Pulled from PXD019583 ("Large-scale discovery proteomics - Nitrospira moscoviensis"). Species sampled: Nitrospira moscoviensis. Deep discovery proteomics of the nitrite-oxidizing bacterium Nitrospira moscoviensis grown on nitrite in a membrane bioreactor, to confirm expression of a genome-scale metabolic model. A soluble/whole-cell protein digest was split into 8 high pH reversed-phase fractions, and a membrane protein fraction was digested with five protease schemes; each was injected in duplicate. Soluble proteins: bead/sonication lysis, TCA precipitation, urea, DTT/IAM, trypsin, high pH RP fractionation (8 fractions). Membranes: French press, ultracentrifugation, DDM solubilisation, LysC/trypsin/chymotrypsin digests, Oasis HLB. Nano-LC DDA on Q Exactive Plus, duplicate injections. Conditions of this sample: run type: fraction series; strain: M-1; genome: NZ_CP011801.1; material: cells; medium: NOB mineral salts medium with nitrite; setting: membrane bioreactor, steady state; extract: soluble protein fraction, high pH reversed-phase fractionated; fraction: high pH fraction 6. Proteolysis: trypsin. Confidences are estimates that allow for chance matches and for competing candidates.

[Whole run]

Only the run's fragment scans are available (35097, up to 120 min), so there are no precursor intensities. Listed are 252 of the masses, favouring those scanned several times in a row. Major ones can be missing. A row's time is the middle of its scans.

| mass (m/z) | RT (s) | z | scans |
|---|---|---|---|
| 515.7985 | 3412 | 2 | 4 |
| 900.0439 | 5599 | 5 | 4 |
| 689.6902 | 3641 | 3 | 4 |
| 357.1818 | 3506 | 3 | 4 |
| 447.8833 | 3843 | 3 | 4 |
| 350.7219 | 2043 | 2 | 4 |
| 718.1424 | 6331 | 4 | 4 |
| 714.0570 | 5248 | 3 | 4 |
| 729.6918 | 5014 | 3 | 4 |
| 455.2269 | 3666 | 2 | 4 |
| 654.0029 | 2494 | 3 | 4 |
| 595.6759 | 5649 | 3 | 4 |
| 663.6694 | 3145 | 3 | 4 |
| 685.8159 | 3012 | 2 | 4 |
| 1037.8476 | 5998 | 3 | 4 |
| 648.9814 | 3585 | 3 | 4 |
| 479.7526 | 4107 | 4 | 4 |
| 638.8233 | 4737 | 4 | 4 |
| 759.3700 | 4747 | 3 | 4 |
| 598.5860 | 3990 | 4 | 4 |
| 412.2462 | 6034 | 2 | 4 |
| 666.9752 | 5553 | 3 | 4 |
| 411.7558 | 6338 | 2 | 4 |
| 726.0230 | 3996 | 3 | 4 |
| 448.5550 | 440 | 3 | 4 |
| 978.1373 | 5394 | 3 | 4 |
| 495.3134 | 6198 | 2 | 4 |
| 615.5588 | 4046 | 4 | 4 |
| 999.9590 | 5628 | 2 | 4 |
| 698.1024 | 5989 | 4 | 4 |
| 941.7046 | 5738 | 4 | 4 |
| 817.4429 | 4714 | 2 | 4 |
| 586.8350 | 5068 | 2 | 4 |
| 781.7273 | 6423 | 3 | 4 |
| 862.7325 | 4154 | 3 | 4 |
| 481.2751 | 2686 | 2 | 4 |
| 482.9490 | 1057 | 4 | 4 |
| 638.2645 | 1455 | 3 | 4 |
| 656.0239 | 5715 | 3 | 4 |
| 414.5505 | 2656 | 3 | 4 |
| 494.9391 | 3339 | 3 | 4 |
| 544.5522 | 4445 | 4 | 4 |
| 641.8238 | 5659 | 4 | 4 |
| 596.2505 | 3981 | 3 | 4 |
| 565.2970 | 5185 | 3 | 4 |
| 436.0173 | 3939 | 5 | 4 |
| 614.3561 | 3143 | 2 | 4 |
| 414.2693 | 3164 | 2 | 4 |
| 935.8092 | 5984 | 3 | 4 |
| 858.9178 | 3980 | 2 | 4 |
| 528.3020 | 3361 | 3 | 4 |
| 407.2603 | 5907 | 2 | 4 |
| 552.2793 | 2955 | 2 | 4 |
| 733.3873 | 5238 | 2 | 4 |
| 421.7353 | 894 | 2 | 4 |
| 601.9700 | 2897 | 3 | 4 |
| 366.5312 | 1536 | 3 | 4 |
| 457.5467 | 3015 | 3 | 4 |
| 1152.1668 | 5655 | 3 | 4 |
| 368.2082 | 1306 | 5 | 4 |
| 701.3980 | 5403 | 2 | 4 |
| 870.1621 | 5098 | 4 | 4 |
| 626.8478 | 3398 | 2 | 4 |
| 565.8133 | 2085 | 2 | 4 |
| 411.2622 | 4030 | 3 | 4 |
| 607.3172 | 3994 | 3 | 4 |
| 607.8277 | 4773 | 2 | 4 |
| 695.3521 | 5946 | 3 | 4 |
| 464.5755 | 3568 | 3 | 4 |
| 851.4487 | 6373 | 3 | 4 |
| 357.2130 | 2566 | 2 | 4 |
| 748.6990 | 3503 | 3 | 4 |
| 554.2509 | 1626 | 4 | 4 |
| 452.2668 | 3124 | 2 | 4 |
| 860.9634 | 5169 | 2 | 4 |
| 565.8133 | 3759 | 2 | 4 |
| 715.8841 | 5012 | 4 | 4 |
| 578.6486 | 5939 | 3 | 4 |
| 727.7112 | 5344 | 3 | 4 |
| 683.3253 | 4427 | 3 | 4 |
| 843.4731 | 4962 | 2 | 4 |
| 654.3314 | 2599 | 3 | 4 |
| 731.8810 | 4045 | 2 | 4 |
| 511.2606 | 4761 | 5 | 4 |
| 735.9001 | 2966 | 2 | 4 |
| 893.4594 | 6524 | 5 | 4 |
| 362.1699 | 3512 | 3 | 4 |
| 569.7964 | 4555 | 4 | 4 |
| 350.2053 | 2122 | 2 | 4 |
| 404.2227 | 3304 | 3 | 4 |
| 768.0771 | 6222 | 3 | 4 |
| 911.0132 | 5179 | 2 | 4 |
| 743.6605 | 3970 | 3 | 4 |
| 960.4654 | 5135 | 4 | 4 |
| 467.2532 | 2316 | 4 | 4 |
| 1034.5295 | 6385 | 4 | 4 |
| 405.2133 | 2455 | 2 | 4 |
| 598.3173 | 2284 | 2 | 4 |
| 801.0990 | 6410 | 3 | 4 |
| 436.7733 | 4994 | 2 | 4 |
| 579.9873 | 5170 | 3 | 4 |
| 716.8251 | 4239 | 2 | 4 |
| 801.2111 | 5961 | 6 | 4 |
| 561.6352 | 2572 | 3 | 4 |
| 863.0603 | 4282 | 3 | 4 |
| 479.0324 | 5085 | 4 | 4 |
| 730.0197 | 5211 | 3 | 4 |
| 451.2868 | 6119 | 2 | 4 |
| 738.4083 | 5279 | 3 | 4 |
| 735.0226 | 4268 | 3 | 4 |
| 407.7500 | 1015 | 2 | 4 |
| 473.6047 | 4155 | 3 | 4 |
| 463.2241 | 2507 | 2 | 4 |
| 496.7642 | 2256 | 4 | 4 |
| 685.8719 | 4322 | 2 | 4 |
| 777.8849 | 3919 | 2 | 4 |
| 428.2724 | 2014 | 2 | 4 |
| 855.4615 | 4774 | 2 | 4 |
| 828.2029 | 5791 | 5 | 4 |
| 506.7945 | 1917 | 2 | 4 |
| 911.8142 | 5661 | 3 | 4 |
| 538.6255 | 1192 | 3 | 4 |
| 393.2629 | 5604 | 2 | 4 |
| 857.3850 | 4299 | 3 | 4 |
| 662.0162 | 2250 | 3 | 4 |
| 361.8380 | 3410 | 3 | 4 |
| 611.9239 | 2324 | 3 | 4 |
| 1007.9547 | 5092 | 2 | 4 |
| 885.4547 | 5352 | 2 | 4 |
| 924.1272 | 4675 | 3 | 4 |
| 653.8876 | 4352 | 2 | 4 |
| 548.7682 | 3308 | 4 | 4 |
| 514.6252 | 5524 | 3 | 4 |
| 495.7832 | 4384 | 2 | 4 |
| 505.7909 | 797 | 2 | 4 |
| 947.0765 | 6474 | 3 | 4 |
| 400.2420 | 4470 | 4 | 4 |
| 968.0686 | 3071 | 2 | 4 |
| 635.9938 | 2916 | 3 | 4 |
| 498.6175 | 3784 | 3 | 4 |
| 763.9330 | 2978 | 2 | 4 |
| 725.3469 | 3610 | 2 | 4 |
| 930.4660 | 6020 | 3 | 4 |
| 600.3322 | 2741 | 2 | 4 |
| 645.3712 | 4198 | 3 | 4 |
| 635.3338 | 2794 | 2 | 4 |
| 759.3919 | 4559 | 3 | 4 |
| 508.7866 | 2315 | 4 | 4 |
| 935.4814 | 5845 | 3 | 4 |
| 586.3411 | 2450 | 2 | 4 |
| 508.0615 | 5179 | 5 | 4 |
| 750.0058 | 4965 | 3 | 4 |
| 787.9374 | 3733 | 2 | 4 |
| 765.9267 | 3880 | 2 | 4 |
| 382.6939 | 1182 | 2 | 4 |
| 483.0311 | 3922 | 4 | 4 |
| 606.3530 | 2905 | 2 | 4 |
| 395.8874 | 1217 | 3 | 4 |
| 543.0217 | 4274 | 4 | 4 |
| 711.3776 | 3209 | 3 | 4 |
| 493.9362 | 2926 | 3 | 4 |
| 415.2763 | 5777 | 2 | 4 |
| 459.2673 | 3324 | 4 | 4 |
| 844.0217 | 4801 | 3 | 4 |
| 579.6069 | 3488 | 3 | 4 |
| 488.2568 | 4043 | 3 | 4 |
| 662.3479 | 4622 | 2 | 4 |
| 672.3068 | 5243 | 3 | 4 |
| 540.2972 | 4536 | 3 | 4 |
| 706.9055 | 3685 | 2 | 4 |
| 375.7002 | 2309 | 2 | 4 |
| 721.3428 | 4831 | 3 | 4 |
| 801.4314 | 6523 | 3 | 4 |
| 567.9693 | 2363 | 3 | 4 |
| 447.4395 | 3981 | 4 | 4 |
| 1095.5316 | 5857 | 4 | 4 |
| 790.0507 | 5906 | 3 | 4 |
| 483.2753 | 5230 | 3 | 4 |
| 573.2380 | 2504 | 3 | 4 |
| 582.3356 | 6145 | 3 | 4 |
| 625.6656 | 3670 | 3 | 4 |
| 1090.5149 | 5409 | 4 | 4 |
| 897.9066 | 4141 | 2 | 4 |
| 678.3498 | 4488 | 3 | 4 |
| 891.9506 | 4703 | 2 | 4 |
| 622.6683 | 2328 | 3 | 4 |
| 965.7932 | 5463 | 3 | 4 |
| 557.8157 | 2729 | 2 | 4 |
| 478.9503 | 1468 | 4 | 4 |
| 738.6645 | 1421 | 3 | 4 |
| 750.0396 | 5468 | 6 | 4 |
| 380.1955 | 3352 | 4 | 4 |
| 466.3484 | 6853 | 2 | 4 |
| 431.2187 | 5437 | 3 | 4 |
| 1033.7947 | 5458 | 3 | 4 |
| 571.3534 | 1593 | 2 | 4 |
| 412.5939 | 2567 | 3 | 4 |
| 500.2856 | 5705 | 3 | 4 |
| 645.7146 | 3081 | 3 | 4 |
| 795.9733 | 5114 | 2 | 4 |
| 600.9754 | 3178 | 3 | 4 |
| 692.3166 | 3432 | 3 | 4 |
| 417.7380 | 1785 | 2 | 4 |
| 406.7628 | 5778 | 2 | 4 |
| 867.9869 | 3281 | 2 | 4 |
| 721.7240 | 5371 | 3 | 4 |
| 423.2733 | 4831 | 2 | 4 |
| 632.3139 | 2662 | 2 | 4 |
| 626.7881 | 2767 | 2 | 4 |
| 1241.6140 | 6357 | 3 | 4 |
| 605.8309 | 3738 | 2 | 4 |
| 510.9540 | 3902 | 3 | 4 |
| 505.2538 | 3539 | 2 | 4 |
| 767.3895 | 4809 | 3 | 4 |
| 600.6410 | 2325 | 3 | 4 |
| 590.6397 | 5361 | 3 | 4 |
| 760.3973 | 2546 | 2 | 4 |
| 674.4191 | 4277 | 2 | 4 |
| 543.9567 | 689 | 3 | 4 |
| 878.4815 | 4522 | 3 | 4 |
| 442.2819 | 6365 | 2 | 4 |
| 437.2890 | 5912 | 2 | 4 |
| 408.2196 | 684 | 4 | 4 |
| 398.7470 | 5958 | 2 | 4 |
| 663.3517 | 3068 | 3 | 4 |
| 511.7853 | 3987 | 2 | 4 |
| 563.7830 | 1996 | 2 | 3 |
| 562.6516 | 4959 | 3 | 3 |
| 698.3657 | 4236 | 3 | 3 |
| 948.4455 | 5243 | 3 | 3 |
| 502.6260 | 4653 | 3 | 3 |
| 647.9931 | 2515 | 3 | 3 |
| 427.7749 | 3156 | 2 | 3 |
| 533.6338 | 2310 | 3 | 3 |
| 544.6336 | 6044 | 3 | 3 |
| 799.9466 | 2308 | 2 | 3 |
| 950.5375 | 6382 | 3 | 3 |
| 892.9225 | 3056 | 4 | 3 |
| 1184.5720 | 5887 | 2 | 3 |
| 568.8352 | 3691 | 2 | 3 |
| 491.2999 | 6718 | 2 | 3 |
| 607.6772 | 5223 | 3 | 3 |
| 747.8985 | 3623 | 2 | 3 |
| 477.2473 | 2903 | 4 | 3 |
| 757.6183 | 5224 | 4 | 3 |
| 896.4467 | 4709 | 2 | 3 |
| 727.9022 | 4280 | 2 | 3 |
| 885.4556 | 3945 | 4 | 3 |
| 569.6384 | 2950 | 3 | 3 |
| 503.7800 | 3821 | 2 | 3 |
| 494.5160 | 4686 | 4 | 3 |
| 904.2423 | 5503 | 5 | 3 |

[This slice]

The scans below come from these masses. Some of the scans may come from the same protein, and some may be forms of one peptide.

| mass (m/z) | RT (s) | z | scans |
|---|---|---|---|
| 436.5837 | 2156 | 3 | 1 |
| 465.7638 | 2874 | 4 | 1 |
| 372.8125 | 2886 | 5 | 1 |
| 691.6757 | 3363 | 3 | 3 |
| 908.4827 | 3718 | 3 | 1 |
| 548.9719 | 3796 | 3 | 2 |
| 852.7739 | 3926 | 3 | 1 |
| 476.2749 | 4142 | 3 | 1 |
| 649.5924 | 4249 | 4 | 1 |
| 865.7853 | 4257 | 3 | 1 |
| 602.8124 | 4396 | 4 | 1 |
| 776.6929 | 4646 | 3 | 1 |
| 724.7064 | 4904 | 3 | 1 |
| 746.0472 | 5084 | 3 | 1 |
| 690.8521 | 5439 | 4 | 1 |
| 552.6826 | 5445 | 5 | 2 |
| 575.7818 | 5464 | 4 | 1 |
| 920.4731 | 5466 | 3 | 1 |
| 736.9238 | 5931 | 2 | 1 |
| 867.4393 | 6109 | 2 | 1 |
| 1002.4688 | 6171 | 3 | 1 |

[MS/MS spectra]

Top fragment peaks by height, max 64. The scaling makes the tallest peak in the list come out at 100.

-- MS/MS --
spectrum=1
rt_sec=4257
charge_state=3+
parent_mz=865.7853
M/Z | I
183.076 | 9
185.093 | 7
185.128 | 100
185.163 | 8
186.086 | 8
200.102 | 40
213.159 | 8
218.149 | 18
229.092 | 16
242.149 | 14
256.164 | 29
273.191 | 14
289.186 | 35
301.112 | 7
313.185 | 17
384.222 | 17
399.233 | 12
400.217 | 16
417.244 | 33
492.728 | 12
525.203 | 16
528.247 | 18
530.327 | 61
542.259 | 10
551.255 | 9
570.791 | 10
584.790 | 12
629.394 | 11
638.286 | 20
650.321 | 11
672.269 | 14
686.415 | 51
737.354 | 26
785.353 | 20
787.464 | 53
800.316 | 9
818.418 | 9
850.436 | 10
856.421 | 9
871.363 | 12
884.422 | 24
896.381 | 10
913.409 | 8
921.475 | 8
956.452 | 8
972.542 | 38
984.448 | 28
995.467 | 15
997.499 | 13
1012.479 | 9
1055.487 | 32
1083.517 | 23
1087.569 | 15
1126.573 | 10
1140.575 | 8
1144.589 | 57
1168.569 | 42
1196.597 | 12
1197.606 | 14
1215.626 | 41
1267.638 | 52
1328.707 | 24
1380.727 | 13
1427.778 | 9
Assignments: 218.149 y2 +AK; 289.186 y3 +A; 417.244 y4 +Q; 530.327 y5 +L; 629.394 y6 +V; 686.415 y7 +G; 787.464 y8 +T; 972.542 y10 +GQ; 1087.569 y11 +D; 1144.589 y12 +G; 1215.626 y13 +A; 1328.707 y14 +I; 1427.778 y15 +V; 185.128 b2 +AL; 256.164 b3 +A; 384.222 b4 +Q; 984.448 b10; 492.728 b10 2+; 1055.487 b11 +A; 528.247 b11 2+; 1168.569 b12 +L; 584.790 b12 2+; 1267.638 b13 +V; 1380.727 b14 +I; 399.233 y4-H2O; 400.217 y4-NH3; 1126.573 y12-H2O; 1197.606 y13-H2O; 956.452 a10; 1140.575 a12; 185.163 internal LV-CO; 186.086 internal GQ; 200.102 internal AQ; 213.159 internal LV; 242.149 internal LQ; 301.112 internal DGQ; 313.185 internal LAQ
Sequences that fit:
1) ALAQFSGGDHALVIAGDGQTGVLQAAK | 0.99

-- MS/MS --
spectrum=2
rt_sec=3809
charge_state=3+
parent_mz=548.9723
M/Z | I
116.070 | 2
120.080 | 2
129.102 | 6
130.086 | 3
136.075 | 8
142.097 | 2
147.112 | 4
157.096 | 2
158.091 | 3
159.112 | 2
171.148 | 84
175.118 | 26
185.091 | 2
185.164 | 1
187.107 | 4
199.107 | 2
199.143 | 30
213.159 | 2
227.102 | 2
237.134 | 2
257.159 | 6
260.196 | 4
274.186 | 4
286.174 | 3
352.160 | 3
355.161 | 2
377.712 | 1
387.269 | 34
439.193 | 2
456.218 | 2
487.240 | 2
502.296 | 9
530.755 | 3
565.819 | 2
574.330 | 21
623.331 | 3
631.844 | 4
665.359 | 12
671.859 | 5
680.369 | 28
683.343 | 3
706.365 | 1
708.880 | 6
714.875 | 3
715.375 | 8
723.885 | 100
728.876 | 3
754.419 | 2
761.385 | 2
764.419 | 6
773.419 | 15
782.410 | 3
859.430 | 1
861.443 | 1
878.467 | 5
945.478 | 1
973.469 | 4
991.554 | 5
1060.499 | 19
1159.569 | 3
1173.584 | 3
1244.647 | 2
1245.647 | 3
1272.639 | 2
Assignments: 175.118 y1 +R; 274.186 y2 +V; 387.269 y3 +I; 502.296 y4 +D; 665.359 y5 +Y; 764.419 y6 +V; 878.467 y7 +N; 991.554 y8 +L; 574.330 y9 2+ +R; 631.844 y10 2+ +D; 680.369 y11 2+ +P; 723.885 y12 2+ +S; 773.419 y13 2+ +V; 199.143 b2 +VV; 286.174 b3 +S; 158.091 y1-NH3; 257.159 y2-NH3; 861.443 y7-NH3; 565.819 y9-NH3 2+; 1245.647 y10-NH3; 623.331 y10-NH3 2+; 671.859 y11-NH3 2+; 714.875 y12-H2O 2+; 715.375 y12-NH3 2+; 171.148 a2; 157.096 internal SP-CO; 159.112 internal VS-CO; 185.091 internal SP; 185.164 internal IV-CO; 187.107 internal VS; 213.159 internal IV; 456.218 internal SPDR; 136.075 immonium Y
Sequences that fit:
1) VVSPDRLNVYDIVR | 0.99

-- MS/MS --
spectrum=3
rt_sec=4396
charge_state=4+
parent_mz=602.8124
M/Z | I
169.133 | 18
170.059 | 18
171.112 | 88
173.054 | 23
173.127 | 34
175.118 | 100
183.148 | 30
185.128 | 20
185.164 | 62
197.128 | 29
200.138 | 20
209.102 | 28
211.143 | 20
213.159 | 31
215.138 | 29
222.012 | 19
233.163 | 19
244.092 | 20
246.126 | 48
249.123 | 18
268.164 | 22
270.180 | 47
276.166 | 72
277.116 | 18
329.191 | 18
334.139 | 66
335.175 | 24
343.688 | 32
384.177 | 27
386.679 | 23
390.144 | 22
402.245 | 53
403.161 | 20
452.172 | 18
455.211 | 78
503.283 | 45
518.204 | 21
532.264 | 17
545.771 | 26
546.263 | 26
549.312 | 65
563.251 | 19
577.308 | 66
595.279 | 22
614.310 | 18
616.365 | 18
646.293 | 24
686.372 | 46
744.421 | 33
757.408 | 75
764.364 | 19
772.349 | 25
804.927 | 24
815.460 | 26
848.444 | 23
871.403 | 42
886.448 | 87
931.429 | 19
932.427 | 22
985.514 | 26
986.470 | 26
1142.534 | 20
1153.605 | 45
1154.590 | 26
Assignments: 175.118 y1 +R; 402.245 y4 +AGV; 549.312 y5 +F; 686.372 y6 +H; 343.688 y6 2+; 757.408 y7 +A; 886.448 y8 +E; 985.514 y9 +V; 1153.605 y11 +PA; 577.308 y11 2+; 171.112 b2 +IG; 270.180 b3 +V; 335.175 y6-NH3 2+; 268.164 internal PAV
Sequences that fit:
1) IGVIADTHGLYDPAVEAHFAGVR | 0.90

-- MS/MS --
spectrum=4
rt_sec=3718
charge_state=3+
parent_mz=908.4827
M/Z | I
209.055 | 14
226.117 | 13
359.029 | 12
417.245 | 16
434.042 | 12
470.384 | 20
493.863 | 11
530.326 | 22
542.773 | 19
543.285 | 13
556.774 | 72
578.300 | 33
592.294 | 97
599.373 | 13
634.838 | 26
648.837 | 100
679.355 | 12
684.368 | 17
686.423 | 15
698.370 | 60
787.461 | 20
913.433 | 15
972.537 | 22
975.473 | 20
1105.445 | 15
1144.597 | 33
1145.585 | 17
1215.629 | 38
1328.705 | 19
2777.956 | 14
Relative to scan 1, the neutral mass is about 128.09 Da heavier. Shared peaks include that scan's y4, y5, y7, y8, y10, y12, y13 and y14. Moved by the same mass, divided by the ion's charge: that scan's b10 2+ to 556.774 (b11 2+ here), b11 2+ to 592.294 (b12 2+ here), b12 2+ to 648.837 (b13 2+ here).
Assignments: 417.245 y4; 530.326 y5 +L; 686.423 y7 +GV; 787.461 y8 +T; 972.537 y10 +GQ; 1144.597 y12 +GD; 1215.629 y13 +A; 1328.705 y14 +I; 975.473 b10; 556.774 b11 2+ +H; 592.294 b12 2+ +A; 648.837 b13 2+ +L; 698.370 b14 2+ +V; 1145.585 b24-NH3 2+
Sequences that fit:
1) KALAQFSGGDHALVIAGDGQTGVLQAAK | 0.90

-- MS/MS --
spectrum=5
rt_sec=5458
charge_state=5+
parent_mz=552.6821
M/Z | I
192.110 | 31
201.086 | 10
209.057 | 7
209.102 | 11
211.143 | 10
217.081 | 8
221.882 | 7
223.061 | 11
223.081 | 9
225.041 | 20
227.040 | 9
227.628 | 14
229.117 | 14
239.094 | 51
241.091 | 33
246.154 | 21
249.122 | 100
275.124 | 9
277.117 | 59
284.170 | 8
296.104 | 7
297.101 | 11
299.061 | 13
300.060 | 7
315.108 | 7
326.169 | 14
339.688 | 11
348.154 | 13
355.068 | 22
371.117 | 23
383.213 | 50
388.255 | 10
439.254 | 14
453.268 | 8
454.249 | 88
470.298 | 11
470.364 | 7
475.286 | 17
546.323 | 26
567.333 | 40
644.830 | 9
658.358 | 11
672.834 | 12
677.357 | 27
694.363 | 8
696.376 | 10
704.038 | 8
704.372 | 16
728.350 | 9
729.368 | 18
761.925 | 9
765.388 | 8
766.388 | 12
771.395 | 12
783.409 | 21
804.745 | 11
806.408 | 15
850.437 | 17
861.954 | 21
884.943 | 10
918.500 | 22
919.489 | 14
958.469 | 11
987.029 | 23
Assignments: 246.154 y2 +AR; 383.213 y3 +H; 192.110 y3 2+; 454.249 y4 +A; 227.628 y4 2+; 567.333 y5 +L; 284.170 y5 2+; 696.376 y6 +E; 783.409 y7 +S; 761.925 y13 2+; 861.954 y15 2+ +AE; 918.500 y16 2+ +L; 987.029 y17 2+ +H; 658.358 y17 3+; 704.038 y18 3+ +H; 771.395 y20 3+ +SD; 277.117 b2 +FE; 348.154 b3 +A; 339.688 y6-H2O 2+; 765.388 y7-H2O; 766.388 y7-NH3; 249.122 a2; 201.086 internal EA; 209.102 internal AH; 217.081 internal ES; 229.117 internal DI; 275.124 internal HH; 704.372 y18 3+ isotope
Sequences that fit:
1) FEAVSDHHLAEIRDIIESELAHAR picked at isotope +1 | 0.99

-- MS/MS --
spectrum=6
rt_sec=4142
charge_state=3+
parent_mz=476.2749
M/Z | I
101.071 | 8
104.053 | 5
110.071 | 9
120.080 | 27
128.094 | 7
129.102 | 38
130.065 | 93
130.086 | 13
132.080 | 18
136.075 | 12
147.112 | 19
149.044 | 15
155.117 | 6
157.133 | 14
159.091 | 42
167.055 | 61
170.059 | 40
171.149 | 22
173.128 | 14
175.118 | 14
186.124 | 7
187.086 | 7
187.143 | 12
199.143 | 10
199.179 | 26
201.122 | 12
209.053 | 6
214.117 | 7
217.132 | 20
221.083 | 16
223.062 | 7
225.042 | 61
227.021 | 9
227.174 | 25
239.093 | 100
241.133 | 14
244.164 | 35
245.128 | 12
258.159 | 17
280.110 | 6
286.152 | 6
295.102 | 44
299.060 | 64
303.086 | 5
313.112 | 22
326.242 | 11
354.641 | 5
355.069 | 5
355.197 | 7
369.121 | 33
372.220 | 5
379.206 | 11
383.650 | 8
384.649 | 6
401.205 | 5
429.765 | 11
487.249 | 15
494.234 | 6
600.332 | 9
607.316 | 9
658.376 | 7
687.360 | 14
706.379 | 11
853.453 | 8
Assignments: 147.112 y1 +K; 244.164 y2 +P; 372.220 y3 +Q; 487.249 y4 +D; 600.332 y5 +L; 687.360 y6 +S; 227.174 b2 +LI; 326.242 b3 +V; 129.102 y1-H2O; 130.086 y1-NH3; 355.197 y3-NH3; 199.179 a2; 101.071 immonium Q
Sequences that fit:
1) LIVVSDLSLDQPK | 0.90

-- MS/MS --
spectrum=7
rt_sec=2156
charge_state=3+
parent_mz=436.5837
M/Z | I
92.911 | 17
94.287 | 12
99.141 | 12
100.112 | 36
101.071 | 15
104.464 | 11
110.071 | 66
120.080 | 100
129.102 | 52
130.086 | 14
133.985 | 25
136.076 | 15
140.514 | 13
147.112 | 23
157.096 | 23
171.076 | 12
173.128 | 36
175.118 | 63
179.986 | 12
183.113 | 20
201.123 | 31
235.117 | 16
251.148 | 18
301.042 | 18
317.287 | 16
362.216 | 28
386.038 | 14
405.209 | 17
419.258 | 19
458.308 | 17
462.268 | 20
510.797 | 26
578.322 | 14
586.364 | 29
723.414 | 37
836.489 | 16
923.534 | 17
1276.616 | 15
Assignments: 175.118 y1 +R; 458.308 y4 +ALV; 586.364 y5 +Q; 723.414 y6 +H; 362.216 y6 2+; 836.489 y7 +L; 923.534 y8 +S; 462.268 y8 2+; 510.797 y9 2+ +P; 201.123 b2 +LS; 183.113 b2-H2O; 173.128 a2; 251.148 internal LH; 101.071 immonium Q; 110.071 immonium H
Sequences that fit:
1) LSSPSLHQALVR | 0.99

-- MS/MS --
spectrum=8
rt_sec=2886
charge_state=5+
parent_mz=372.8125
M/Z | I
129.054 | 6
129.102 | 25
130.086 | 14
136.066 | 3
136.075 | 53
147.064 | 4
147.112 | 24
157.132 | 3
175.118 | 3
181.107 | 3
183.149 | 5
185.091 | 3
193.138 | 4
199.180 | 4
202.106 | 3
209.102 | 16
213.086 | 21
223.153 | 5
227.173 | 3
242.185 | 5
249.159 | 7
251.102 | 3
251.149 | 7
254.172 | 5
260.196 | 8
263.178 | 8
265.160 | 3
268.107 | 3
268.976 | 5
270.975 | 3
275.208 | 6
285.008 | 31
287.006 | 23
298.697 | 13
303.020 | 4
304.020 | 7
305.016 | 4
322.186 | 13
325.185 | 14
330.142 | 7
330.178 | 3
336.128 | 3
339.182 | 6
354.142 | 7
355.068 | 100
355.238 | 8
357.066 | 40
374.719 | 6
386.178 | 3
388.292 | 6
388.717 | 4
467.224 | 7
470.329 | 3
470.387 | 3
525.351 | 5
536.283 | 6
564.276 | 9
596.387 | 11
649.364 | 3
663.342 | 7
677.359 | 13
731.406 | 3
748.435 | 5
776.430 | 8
Assignments: 147.112 y1 +K; 275.208 y2 +K; 388.292 y3 +I; 525.351 y4 +H; 263.178 y4 2+; 596.387 y5 +A; 298.697 y5 2+; 355.238 y6 2+ +L; 467.224 b4; 564.276 b5 +P; 677.359 b6 +I; 339.182 b6 2+; 776.430 b7 +V; 388.717 b7 2+; 129.102 y1-H2O; 130.086 y1-NH3; 330.178 b6-H2O 2+; 536.283 a5; 649.364 a6; 748.435 a7; 322.186 internal LAH; 336.128 internal SEH-H2O; 354.142 internal SEH; 136.075 immonium Y
Sequences that fit:
1) LSEHPIVPDYLAHIKK | 0.99

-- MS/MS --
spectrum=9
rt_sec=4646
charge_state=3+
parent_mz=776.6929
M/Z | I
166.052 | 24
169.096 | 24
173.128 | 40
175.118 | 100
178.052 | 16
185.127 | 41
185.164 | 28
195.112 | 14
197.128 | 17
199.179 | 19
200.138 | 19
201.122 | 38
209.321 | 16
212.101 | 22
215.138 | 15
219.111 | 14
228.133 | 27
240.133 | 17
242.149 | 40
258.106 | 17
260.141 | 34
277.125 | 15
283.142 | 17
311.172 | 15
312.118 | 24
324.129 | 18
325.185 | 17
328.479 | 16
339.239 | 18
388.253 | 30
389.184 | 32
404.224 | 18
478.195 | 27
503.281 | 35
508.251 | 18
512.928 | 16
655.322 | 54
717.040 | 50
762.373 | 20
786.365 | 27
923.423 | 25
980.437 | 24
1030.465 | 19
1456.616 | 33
Assignments: 175.118 y1 +R; 508.251 y4 +FAD; 655.322 y5 +F; 786.365 y6 +M; 923.423 y7 +H; 980.437 y8 +G; 260.141 b2 +MK; 389.184 b3 +E; 242.149 internal AAV; 258.106 internal AGE
Sequences that fit:
1) MKEEAAVLAGEMSGHMFFADR picked at isotope +1 | 0.90

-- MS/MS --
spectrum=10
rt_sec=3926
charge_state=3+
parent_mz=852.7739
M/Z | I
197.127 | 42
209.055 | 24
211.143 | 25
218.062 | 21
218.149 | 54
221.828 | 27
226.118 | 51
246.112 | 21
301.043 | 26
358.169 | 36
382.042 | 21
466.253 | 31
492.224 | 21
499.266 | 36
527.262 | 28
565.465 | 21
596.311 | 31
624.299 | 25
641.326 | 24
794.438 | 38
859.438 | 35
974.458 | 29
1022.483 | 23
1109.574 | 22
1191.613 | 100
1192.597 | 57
Assignments: 218.149 y2 +AK; 794.438 y8; 466.253 y9 2+ +H; 1191.613 y11 +PY; 596.311 y11 2+; 859.438 y16 2+; 358.169 b3 +DKN; 641.326 b6 +SPV; 226.118 b2-H2O; 624.299 b6-NH3; 197.127 internal PV; 211.143 internal PL; 527.262 internal PLC[+57.0215]GV
Sequences that fit:
1) DKNSPVPVPLC[+57.0215]GVPYHAATGYIAK picked at isotope +2 | 0.90

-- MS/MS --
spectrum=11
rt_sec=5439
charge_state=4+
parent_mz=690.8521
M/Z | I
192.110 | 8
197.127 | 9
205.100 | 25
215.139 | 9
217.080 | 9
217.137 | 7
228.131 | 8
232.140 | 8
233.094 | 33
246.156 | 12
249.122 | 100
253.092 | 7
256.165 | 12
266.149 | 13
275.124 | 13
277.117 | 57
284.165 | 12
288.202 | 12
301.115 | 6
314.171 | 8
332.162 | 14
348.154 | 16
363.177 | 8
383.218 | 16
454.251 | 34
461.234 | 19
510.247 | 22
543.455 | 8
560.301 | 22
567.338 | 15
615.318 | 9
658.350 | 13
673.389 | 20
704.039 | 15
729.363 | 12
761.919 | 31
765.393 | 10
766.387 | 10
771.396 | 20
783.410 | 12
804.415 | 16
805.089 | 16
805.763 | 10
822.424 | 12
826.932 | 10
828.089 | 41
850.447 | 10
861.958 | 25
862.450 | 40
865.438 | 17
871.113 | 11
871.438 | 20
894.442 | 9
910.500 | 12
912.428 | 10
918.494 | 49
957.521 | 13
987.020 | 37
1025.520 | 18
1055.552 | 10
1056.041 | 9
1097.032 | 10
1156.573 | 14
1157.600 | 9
Assignments: 246.156 y2 +AR; 383.218 y3 +H; 192.110 y3 2+; 454.251 y4 +A; 567.338 y5 +L; 783.410 y7 +SE; 1025.520 y9 +IE; 761.919 y13 2+; 861.958 y15 2+ +AE; 918.494 y16 2+ +L; 987.020 y17 2+ +H; 658.350 y17 3+; 1055.552 y18 2+ +H; 704.039 y18 3+; 1156.573 y20 2+ +SD; 771.396 y20 3+; 804.415 y21 3+ +V; 828.089 y22 3+ +A; 871.113 y23 3+ +E; 277.117 b2 +FE; 348.154 b3 +A; 765.393 y7-H2O; 766.387 y7-NH3; 894.442 y8-H2O; 249.122 a2; 217.080 internal ES; 253.092 internal DH; 275.124 internal HH; 314.171 internal LAE
Sequences that fit:
1) FEAVSDHHLAEIRDIIESELAHAR picked at isotope +2 | 0.99

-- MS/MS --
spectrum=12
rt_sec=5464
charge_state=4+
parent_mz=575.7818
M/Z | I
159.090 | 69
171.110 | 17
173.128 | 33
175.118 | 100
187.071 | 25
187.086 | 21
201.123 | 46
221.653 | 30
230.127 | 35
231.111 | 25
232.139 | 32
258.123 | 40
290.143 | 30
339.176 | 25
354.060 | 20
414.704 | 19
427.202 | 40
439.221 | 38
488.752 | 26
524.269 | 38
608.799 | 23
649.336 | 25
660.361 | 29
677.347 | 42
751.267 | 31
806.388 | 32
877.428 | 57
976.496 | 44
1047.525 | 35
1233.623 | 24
Assignments: 175.118 y1 +R; 290.143 y2 +D; 427.202 y3 +H; 677.347 y5 +HI; 339.176 y5 2+; 806.388 y6 +E; 877.428 y7 +A; 439.221 y7 2+; 976.496 y8 +V; 488.752 y8 2+; 1047.525 y9 +A; 524.269 y9 2+; 1233.623 y10 +W; 608.799 y10-NH3 2+; 173.128 internal LS-CO; 201.123 internal LS; 230.127 internal AW-CO; 258.123 internal AW; 159.090 immonium W
Sequences that fit:
1) GTSTYDGLSIAWAVAEHIHDR picked at isotope +1 | 0.90

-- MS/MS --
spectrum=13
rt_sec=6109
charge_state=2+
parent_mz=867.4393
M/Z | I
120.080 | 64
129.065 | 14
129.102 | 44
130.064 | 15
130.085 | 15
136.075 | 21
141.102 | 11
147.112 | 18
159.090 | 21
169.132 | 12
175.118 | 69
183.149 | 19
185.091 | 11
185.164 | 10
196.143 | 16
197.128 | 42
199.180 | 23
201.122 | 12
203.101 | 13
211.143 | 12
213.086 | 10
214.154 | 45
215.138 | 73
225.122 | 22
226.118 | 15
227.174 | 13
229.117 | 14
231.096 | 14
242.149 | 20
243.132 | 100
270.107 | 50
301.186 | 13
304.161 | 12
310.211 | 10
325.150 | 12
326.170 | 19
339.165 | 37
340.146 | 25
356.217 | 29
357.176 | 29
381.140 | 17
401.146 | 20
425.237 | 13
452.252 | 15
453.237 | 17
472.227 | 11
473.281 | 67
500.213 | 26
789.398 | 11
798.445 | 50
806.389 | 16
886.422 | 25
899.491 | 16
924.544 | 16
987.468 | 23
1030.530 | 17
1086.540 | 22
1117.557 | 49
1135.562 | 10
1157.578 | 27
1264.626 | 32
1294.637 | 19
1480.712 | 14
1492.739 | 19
Assignments: 175.118 y1 +R; 473.281 y4 +ALN; 798.445 y7 +PLD; 899.491 y8 +T; 1030.530 y9 +M; 1117.557 y10 +S; 1264.626 y11 +F; 1492.739 y13 +DL; 242.149 b2 +QI; 357.176 b3 +D; 225.122 b2-NH3; 339.165 b3-H2O; 340.146 b3-NH3; 452.252 b4-H2O; 453.237 b4-NH3; 214.154 a2; 326.170 internal PLD; 120.080 immonium F
Sequences that fit:
1) QIDLFSMTPLDALNR | 0.90
Further peaks fit a co-eluting peptide: LELITEPGDMVIFNGDKLWHAVTPLGEGEER, 4+, precursor 867.19. Ions: 243.132 b2; 304.161 y2; 356.217 b3; 886.422 y8; 987.468 y9; 1086.540 y10; 1157.578 y11; 1294.637 y12; 1480.712 y13

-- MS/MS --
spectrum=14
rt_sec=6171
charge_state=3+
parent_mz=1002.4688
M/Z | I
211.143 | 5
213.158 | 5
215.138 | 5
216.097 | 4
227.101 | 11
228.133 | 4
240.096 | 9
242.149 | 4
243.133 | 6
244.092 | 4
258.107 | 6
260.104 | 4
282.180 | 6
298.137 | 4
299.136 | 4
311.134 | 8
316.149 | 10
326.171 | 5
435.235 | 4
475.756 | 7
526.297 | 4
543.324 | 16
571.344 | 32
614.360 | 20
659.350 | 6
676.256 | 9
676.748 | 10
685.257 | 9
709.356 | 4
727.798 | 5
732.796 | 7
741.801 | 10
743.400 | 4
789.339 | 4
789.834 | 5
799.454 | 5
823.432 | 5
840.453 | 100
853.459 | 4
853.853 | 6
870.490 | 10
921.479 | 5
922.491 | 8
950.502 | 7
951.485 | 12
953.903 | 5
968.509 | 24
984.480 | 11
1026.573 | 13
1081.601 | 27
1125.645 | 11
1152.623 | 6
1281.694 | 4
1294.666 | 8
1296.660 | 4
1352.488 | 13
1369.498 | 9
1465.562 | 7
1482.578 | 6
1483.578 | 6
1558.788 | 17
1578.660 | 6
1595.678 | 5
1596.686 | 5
Assignments: 543.324 y5; 614.360 y6 +A; 743.400 y7 +E; 840.453 y8 +P; 968.509 y9 +Q; 1081.601 y10 +I; 1152.623 y11 +A; 216.097 b2 +QS; 1369.498 b11; 685.257 b11 2+; 1482.578 b12 +L; 741.801 b12 2+; 1595.678 b13 +I; 526.297 y5-NH3; 823.432 y8-NH3; 950.502 y9-H2O; 951.485 y9-NH3; 475.756 y9-H2O 2+; 1352.488 b11-NH3; 676.256 b11-H2O 2+; 676.748 b11-NH3 2+; 1465.562 b12-NH3; 732.796 b12-H2O 2+; 1578.660 b13-NH3; 789.339 b13-H2O 2+; 789.834 b13-NH3 2+; 853.853 b14-H2O 2+; 953.903 b16-NH3 2+; 211.143 internal PL; 215.138 internal IE-CO; 227.101 internal PE; 240.096 internal EQ-H2O; 242.149 internal IQ; 243.133 internal IE; 258.107 internal EQ; 282.180 internal APL; 298.137 internal PEA; 1483.578 b12 isotope; 1596.686 b13 isotope
Sequences that fit:
1) QSWDDGRDMYDLIEQAIQPEAPLSAR picked at isotope +1 | 0.75
2) QSWDDGRDMYDLIEQ[+0.9840]AIQPEAPLSAR | 0.10
Either deamidation, or the instrument picked a heavier isotope.

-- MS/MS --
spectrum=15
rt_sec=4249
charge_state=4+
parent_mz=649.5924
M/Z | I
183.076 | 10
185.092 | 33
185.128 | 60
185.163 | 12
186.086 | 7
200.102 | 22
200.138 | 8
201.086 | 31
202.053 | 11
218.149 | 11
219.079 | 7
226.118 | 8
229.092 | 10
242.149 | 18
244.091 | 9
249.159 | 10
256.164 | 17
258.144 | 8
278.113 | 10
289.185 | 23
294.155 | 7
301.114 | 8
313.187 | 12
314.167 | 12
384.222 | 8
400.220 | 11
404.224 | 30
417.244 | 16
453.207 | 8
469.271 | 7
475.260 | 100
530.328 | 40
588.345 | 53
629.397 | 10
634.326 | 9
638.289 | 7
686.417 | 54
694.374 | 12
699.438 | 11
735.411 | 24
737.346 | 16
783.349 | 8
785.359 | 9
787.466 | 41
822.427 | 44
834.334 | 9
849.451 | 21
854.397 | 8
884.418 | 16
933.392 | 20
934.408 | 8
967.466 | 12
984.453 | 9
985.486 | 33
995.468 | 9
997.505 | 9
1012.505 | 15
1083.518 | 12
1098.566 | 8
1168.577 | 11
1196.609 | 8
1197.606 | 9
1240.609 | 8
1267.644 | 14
Same neutral mass as scan 1, in a different charge state and at about the same time. The peaks in common include scan 1's b13, y2, y3, y4, y5, y6, y7 and y8.
Assignments: 218.149 y2 +AK; 289.185 y3 +A; 417.244 y4 +Q; 530.328 y5 +L; 629.397 y6 +V; 686.417 y7 +G; 787.466 y8 +T; 185.128 b2 +AL; 256.164 b3 +A; 384.222 b4 +Q; 984.453 b10; 1168.577 b12 +AL; 1267.644 b13 +V; 634.326 b13 2+; 200.138 y2-H2O; 400.220 y4-NH3; 1197.606 y13-H2O; 242.149 internal IAG; 244.091 internal AGD; 258.144 internal TGV; 301.114 internal DGQ; 313.187 internal LAQ
Sequences that fit:
1) ALAQFSGGDHALVIAGDGQTGVLQAAK | 0.99
Further peaks fit a co-eluting peptide: AM[+15.9949]DENKEVYNFLASAAR, 3+, precursor 648.97. Ions: 219.079 b2; 404.224 y4; 475.260 y5; 588.345 y6; 735.411 y7; 849.451 y8; 933.392 b8

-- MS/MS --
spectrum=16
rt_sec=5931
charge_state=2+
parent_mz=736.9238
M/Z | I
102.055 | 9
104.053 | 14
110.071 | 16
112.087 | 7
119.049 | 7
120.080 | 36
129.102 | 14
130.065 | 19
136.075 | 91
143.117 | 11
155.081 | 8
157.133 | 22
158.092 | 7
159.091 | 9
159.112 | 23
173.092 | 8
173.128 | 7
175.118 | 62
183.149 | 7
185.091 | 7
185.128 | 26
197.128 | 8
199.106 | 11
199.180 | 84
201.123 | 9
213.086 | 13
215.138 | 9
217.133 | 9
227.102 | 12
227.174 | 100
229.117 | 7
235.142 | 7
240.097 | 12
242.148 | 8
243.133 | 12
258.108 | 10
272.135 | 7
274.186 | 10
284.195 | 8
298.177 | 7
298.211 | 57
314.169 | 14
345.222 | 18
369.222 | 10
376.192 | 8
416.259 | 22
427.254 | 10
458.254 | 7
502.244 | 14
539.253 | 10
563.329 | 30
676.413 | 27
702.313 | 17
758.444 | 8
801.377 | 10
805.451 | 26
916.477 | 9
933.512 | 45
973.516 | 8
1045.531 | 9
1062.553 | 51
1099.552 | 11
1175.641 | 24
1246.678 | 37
Assignments: 175.118 y1 +R; 274.186 y2 +V; 345.222 y3 +A; 416.259 y4 +A; 563.329 y5 +F; 676.413 y6 +L; 805.451 y7 +E; 933.512 y8 +Q; 1062.553 y9 +E; 1175.641 y10 +L; 1246.678 y11 +A; 227.174 b2 +LL; 298.211 b3 +A; 158.092 y1-NH3; 916.477 y8-NH3; 458.254 y8-H2O 2+; 1045.531 y9-NH3; 199.180 a2; 157.133 internal LA-CO; 185.128 internal LA; 215.138 internal LE-CO; 240.097 internal EQ-H2O; 242.148 internal AAV; 243.133 internal LE; 258.108 internal EQ; 314.169 internal ALE; 427.254 internal LALE; 102.055 immonium E; 112.087 immonium R-NH3; 120.080 immonium F
Sequences that fit:
1) LLALEQELFAAVR | 0.99

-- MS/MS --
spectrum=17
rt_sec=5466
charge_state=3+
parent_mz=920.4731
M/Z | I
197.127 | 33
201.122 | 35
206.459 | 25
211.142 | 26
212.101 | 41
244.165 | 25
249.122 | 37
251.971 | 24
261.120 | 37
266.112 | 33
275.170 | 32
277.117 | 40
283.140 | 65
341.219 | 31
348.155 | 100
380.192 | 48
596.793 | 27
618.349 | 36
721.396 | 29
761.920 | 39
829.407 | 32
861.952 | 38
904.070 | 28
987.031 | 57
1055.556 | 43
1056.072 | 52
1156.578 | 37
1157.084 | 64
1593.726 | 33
Assignments: 761.920 y13 2+; 861.952 y15 2+ +AE; 987.031 y17 2+ +HL; 1055.556 y18 2+ +H; 1156.578 y20 2+ +SD; 277.117 b2 +FE; 348.155 b3 +A; 249.122 a2; 1157.084 y20 2+ isotope
Sequences that fit:
1) FEAVSDHHLAEIRDIIESELAHAR picked at isotope +1 | 0.90

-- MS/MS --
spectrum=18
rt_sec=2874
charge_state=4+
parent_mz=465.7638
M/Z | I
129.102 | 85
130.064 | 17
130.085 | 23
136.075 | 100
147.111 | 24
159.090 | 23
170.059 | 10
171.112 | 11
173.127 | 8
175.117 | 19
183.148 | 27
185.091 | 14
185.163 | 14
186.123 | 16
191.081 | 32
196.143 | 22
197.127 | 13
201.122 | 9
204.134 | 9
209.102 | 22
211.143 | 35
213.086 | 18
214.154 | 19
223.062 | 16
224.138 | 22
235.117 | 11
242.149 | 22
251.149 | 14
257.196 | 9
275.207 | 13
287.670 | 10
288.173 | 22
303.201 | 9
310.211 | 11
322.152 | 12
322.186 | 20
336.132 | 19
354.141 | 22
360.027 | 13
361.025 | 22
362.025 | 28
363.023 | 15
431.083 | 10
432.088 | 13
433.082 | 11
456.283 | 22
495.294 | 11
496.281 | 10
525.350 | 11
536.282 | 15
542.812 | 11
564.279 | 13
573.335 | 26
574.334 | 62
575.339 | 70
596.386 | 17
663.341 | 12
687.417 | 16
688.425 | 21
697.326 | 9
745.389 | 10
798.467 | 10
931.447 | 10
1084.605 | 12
Same neutral mass as scan 8, at another charge and at about the same time. Recurring here: scan 8's b5, y1, y2, y4 and y5.
Assignments: 147.111 y1 +K; 275.207 y2 +K; 525.350 y4 +HI; 596.386 y5 +A; 1084.605 y9; 542.812 y9 2+; 201.122 b2 +LS; 564.279 b5 +EHP; 129.102 y1-H2O; 130.085 y1-NH3; 257.196 y2-H2O; 173.127 a2; 536.282 a5; 136.075 immonium Y
Sequences that fit:
1) LSEHPIVPDYLAHIKK | 0.90

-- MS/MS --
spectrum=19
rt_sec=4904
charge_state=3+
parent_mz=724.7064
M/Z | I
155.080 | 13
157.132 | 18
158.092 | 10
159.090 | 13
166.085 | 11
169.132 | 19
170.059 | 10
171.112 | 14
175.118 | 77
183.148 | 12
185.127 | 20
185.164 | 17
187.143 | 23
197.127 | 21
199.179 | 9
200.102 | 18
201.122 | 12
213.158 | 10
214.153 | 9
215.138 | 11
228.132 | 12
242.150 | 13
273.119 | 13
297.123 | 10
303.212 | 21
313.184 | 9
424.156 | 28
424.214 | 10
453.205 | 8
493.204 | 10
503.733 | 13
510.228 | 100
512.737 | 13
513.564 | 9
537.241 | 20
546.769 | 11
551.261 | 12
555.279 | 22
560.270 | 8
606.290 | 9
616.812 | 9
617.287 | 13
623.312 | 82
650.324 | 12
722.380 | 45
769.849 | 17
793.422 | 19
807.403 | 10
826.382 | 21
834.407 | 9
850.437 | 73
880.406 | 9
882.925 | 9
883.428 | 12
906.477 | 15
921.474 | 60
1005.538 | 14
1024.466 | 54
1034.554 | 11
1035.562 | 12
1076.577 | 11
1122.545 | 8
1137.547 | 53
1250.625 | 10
Assignments: 175.118 y1 +R; 453.205 y3 +YD; 510.228 y4 +G; 623.312 y5 +L; 722.380 y6 +V; 793.422 y7 +A; 850.437 y8 +G; 921.474 y9 +A; 1034.554 y10 +L; 1024.466 b10; 512.737 b10 2+; 1137.547 b11 +L; 1250.625 b12 +L; 158.092 y1-NH3; 273.119 y2-NH3; 493.204 y4-NH3; 606.290 y5-NH3; 503.733 b10-H2O 2+; 560.270 b11-H2O 2+; 616.812 b12-H2O 2+; 157.132 internal LA-CO; 171.112 internal AV; 185.127 internal LA; 185.164 internal VL-CO; 200.102 internal AGA; 213.158 internal VL; 228.132 internal GAV; 242.150 internal LAG; 313.184 internal LAGA; 424.156 internal HGND; 1035.562 y10 isotope
Sequences that fit:
1) SGTELIHGNDLLAGAVLGYDR picked at isotope +1 | 0.99

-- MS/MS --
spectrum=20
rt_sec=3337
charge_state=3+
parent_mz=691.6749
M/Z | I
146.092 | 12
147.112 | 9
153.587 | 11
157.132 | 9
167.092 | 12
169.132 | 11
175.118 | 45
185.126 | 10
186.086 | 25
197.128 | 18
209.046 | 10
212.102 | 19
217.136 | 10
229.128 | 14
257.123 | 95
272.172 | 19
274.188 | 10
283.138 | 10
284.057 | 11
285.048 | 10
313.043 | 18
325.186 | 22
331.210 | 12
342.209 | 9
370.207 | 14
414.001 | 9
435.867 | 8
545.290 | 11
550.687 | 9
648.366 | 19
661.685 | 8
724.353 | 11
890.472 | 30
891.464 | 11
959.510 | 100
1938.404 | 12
Assignments: none made
Sequences that fit: not identified

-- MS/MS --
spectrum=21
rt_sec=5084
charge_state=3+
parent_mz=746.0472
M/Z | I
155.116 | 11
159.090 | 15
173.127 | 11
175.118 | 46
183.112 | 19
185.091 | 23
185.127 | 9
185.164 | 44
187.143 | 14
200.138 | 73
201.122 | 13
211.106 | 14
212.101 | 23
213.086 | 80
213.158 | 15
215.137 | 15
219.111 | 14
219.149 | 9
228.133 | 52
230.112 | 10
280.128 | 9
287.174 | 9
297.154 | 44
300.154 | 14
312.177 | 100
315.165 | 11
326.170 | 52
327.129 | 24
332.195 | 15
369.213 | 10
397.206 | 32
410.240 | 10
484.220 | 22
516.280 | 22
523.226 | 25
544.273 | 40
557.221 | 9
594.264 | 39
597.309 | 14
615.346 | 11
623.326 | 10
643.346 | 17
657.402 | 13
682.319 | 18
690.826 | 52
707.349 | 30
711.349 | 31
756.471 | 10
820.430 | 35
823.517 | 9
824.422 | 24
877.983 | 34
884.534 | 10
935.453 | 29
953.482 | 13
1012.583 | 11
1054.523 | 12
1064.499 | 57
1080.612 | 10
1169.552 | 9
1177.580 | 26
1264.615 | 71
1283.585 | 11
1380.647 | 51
Assignments: 175.118 y1 +R; 312.177 y2 +H; 484.220 y4 +GD; 597.309 y5 +L; 711.349 y6 +N; 953.482 y8 +EL; 1054.523 y9 +T; 1169.552 y10 +D; 1283.585 y11 +N; 1380.647 y12 +P; 690.826 y12 2+; 213.158 b2 +LV; 682.319 y12-NH3 2+; 185.164 a2; 300.154 internal DLA; 326.170 internal PDL; 327.129 internal PND; 332.195 internal LAF; 397.206 internal PDLA; 544.273 internal PDLAF; 557.221 internal PNDTE; 643.346 internal PDLAFV
Sequences that fit:
1) LVPDLAFVPNDTELNLGDHR picked at isotope +1 | 0.99

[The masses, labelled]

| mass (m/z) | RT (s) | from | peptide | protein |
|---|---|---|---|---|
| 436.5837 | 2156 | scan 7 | LSSPSLHQALVR | manB |
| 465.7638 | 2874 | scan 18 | LSEHPIVPDYLAHIKK | manB |
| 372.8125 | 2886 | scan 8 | LSEHPIVPDYLAHIKK | manB |
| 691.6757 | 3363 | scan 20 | unassigned | - |
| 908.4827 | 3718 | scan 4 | KALAQFSGGDHALVIAGDGQTGVLQAAK | rplD |
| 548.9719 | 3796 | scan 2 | VVSPDRLNVYDIVR | rplD |
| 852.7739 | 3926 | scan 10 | DKNSPVPVPLC[+57.0215]GVPYHAATGYIAK picked at isotope +2 | mutS |
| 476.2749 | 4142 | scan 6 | LIVVSDLSLDQPK | rplD |
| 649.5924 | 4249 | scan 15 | ALAQFSGGDHALVIAGDGQTGVLQAAK | rplD |
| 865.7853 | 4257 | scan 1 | ALAQFSGGDHALVIAGDGQTGVLQAAK | rplD |
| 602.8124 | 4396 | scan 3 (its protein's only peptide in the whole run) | IGVIADTHGLYDPAVEAHFAGVR | Phosphoesterase (A0A0K2GJ10) (rests on one peptide) |
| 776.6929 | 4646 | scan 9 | MKEEAAVLAGEMSGHMFFADR picked at isotope +1 | manB |
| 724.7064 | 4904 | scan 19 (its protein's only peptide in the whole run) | SGTELIHGNDLLAGAVLGYDR picked at isotope +1 | HipA-like C-terminal domain-containing protein (A0A0K2GAI4) (rests on one peptide) |
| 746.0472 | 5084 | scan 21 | LVPDLAFVPNDTELNLGDHR picked at isotope +1 | mutS |
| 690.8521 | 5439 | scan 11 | FEAVSDHHLAEIRDIIESELAHAR picked at isotope +2 | manB |
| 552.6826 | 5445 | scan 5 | FEAVSDHHLAEIRDIIESELAHAR picked at isotope +1 | manB |
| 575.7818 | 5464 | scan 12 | GTSTYDGLSIAWAVAEHIHDR picked at isotope +1 | mutS |
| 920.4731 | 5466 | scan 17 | FEAVSDHHLAEIRDIIESELAHAR picked at isotope +1 | manB |
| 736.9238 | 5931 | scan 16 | LLALEQELFAAVR | mutS |
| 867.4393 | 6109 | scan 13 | QIDLFSMTPLDALNR | mutS |
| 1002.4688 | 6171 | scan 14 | QSWDDGRDMYDLIEQAIQPEAPLSAR picked at isotope +1 (uncertain) | mutS |

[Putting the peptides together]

- Scans 1, 2, 4, 6 and 15: 4 peptides of Large ribosomal subunit protein uL4 (rplD, A0A0K2G9L7). These scans cover residues 123-135, 141-168 and 175-188 of its 207 residues.
- Scans 5, 7, 8, 9, 11, 17 and 18: 4 peptides of Bifunctional Phosphomannomutase/phosphoglucomutase (manB, A0A0K2GFY5). These scans cover residues 49-60, 140-155, 307-327 and 438-461 of its 477 residues.
- Scans 10, 12, 13, 14, 16 and 21: 6 peptides of DNA mismatch repair protein MutS (mutS, A0A0K2GIR2). These scans cover residues 55-78, 413-438, 538-550, 609-628, 718-738 and 852-866 of its 884 residues.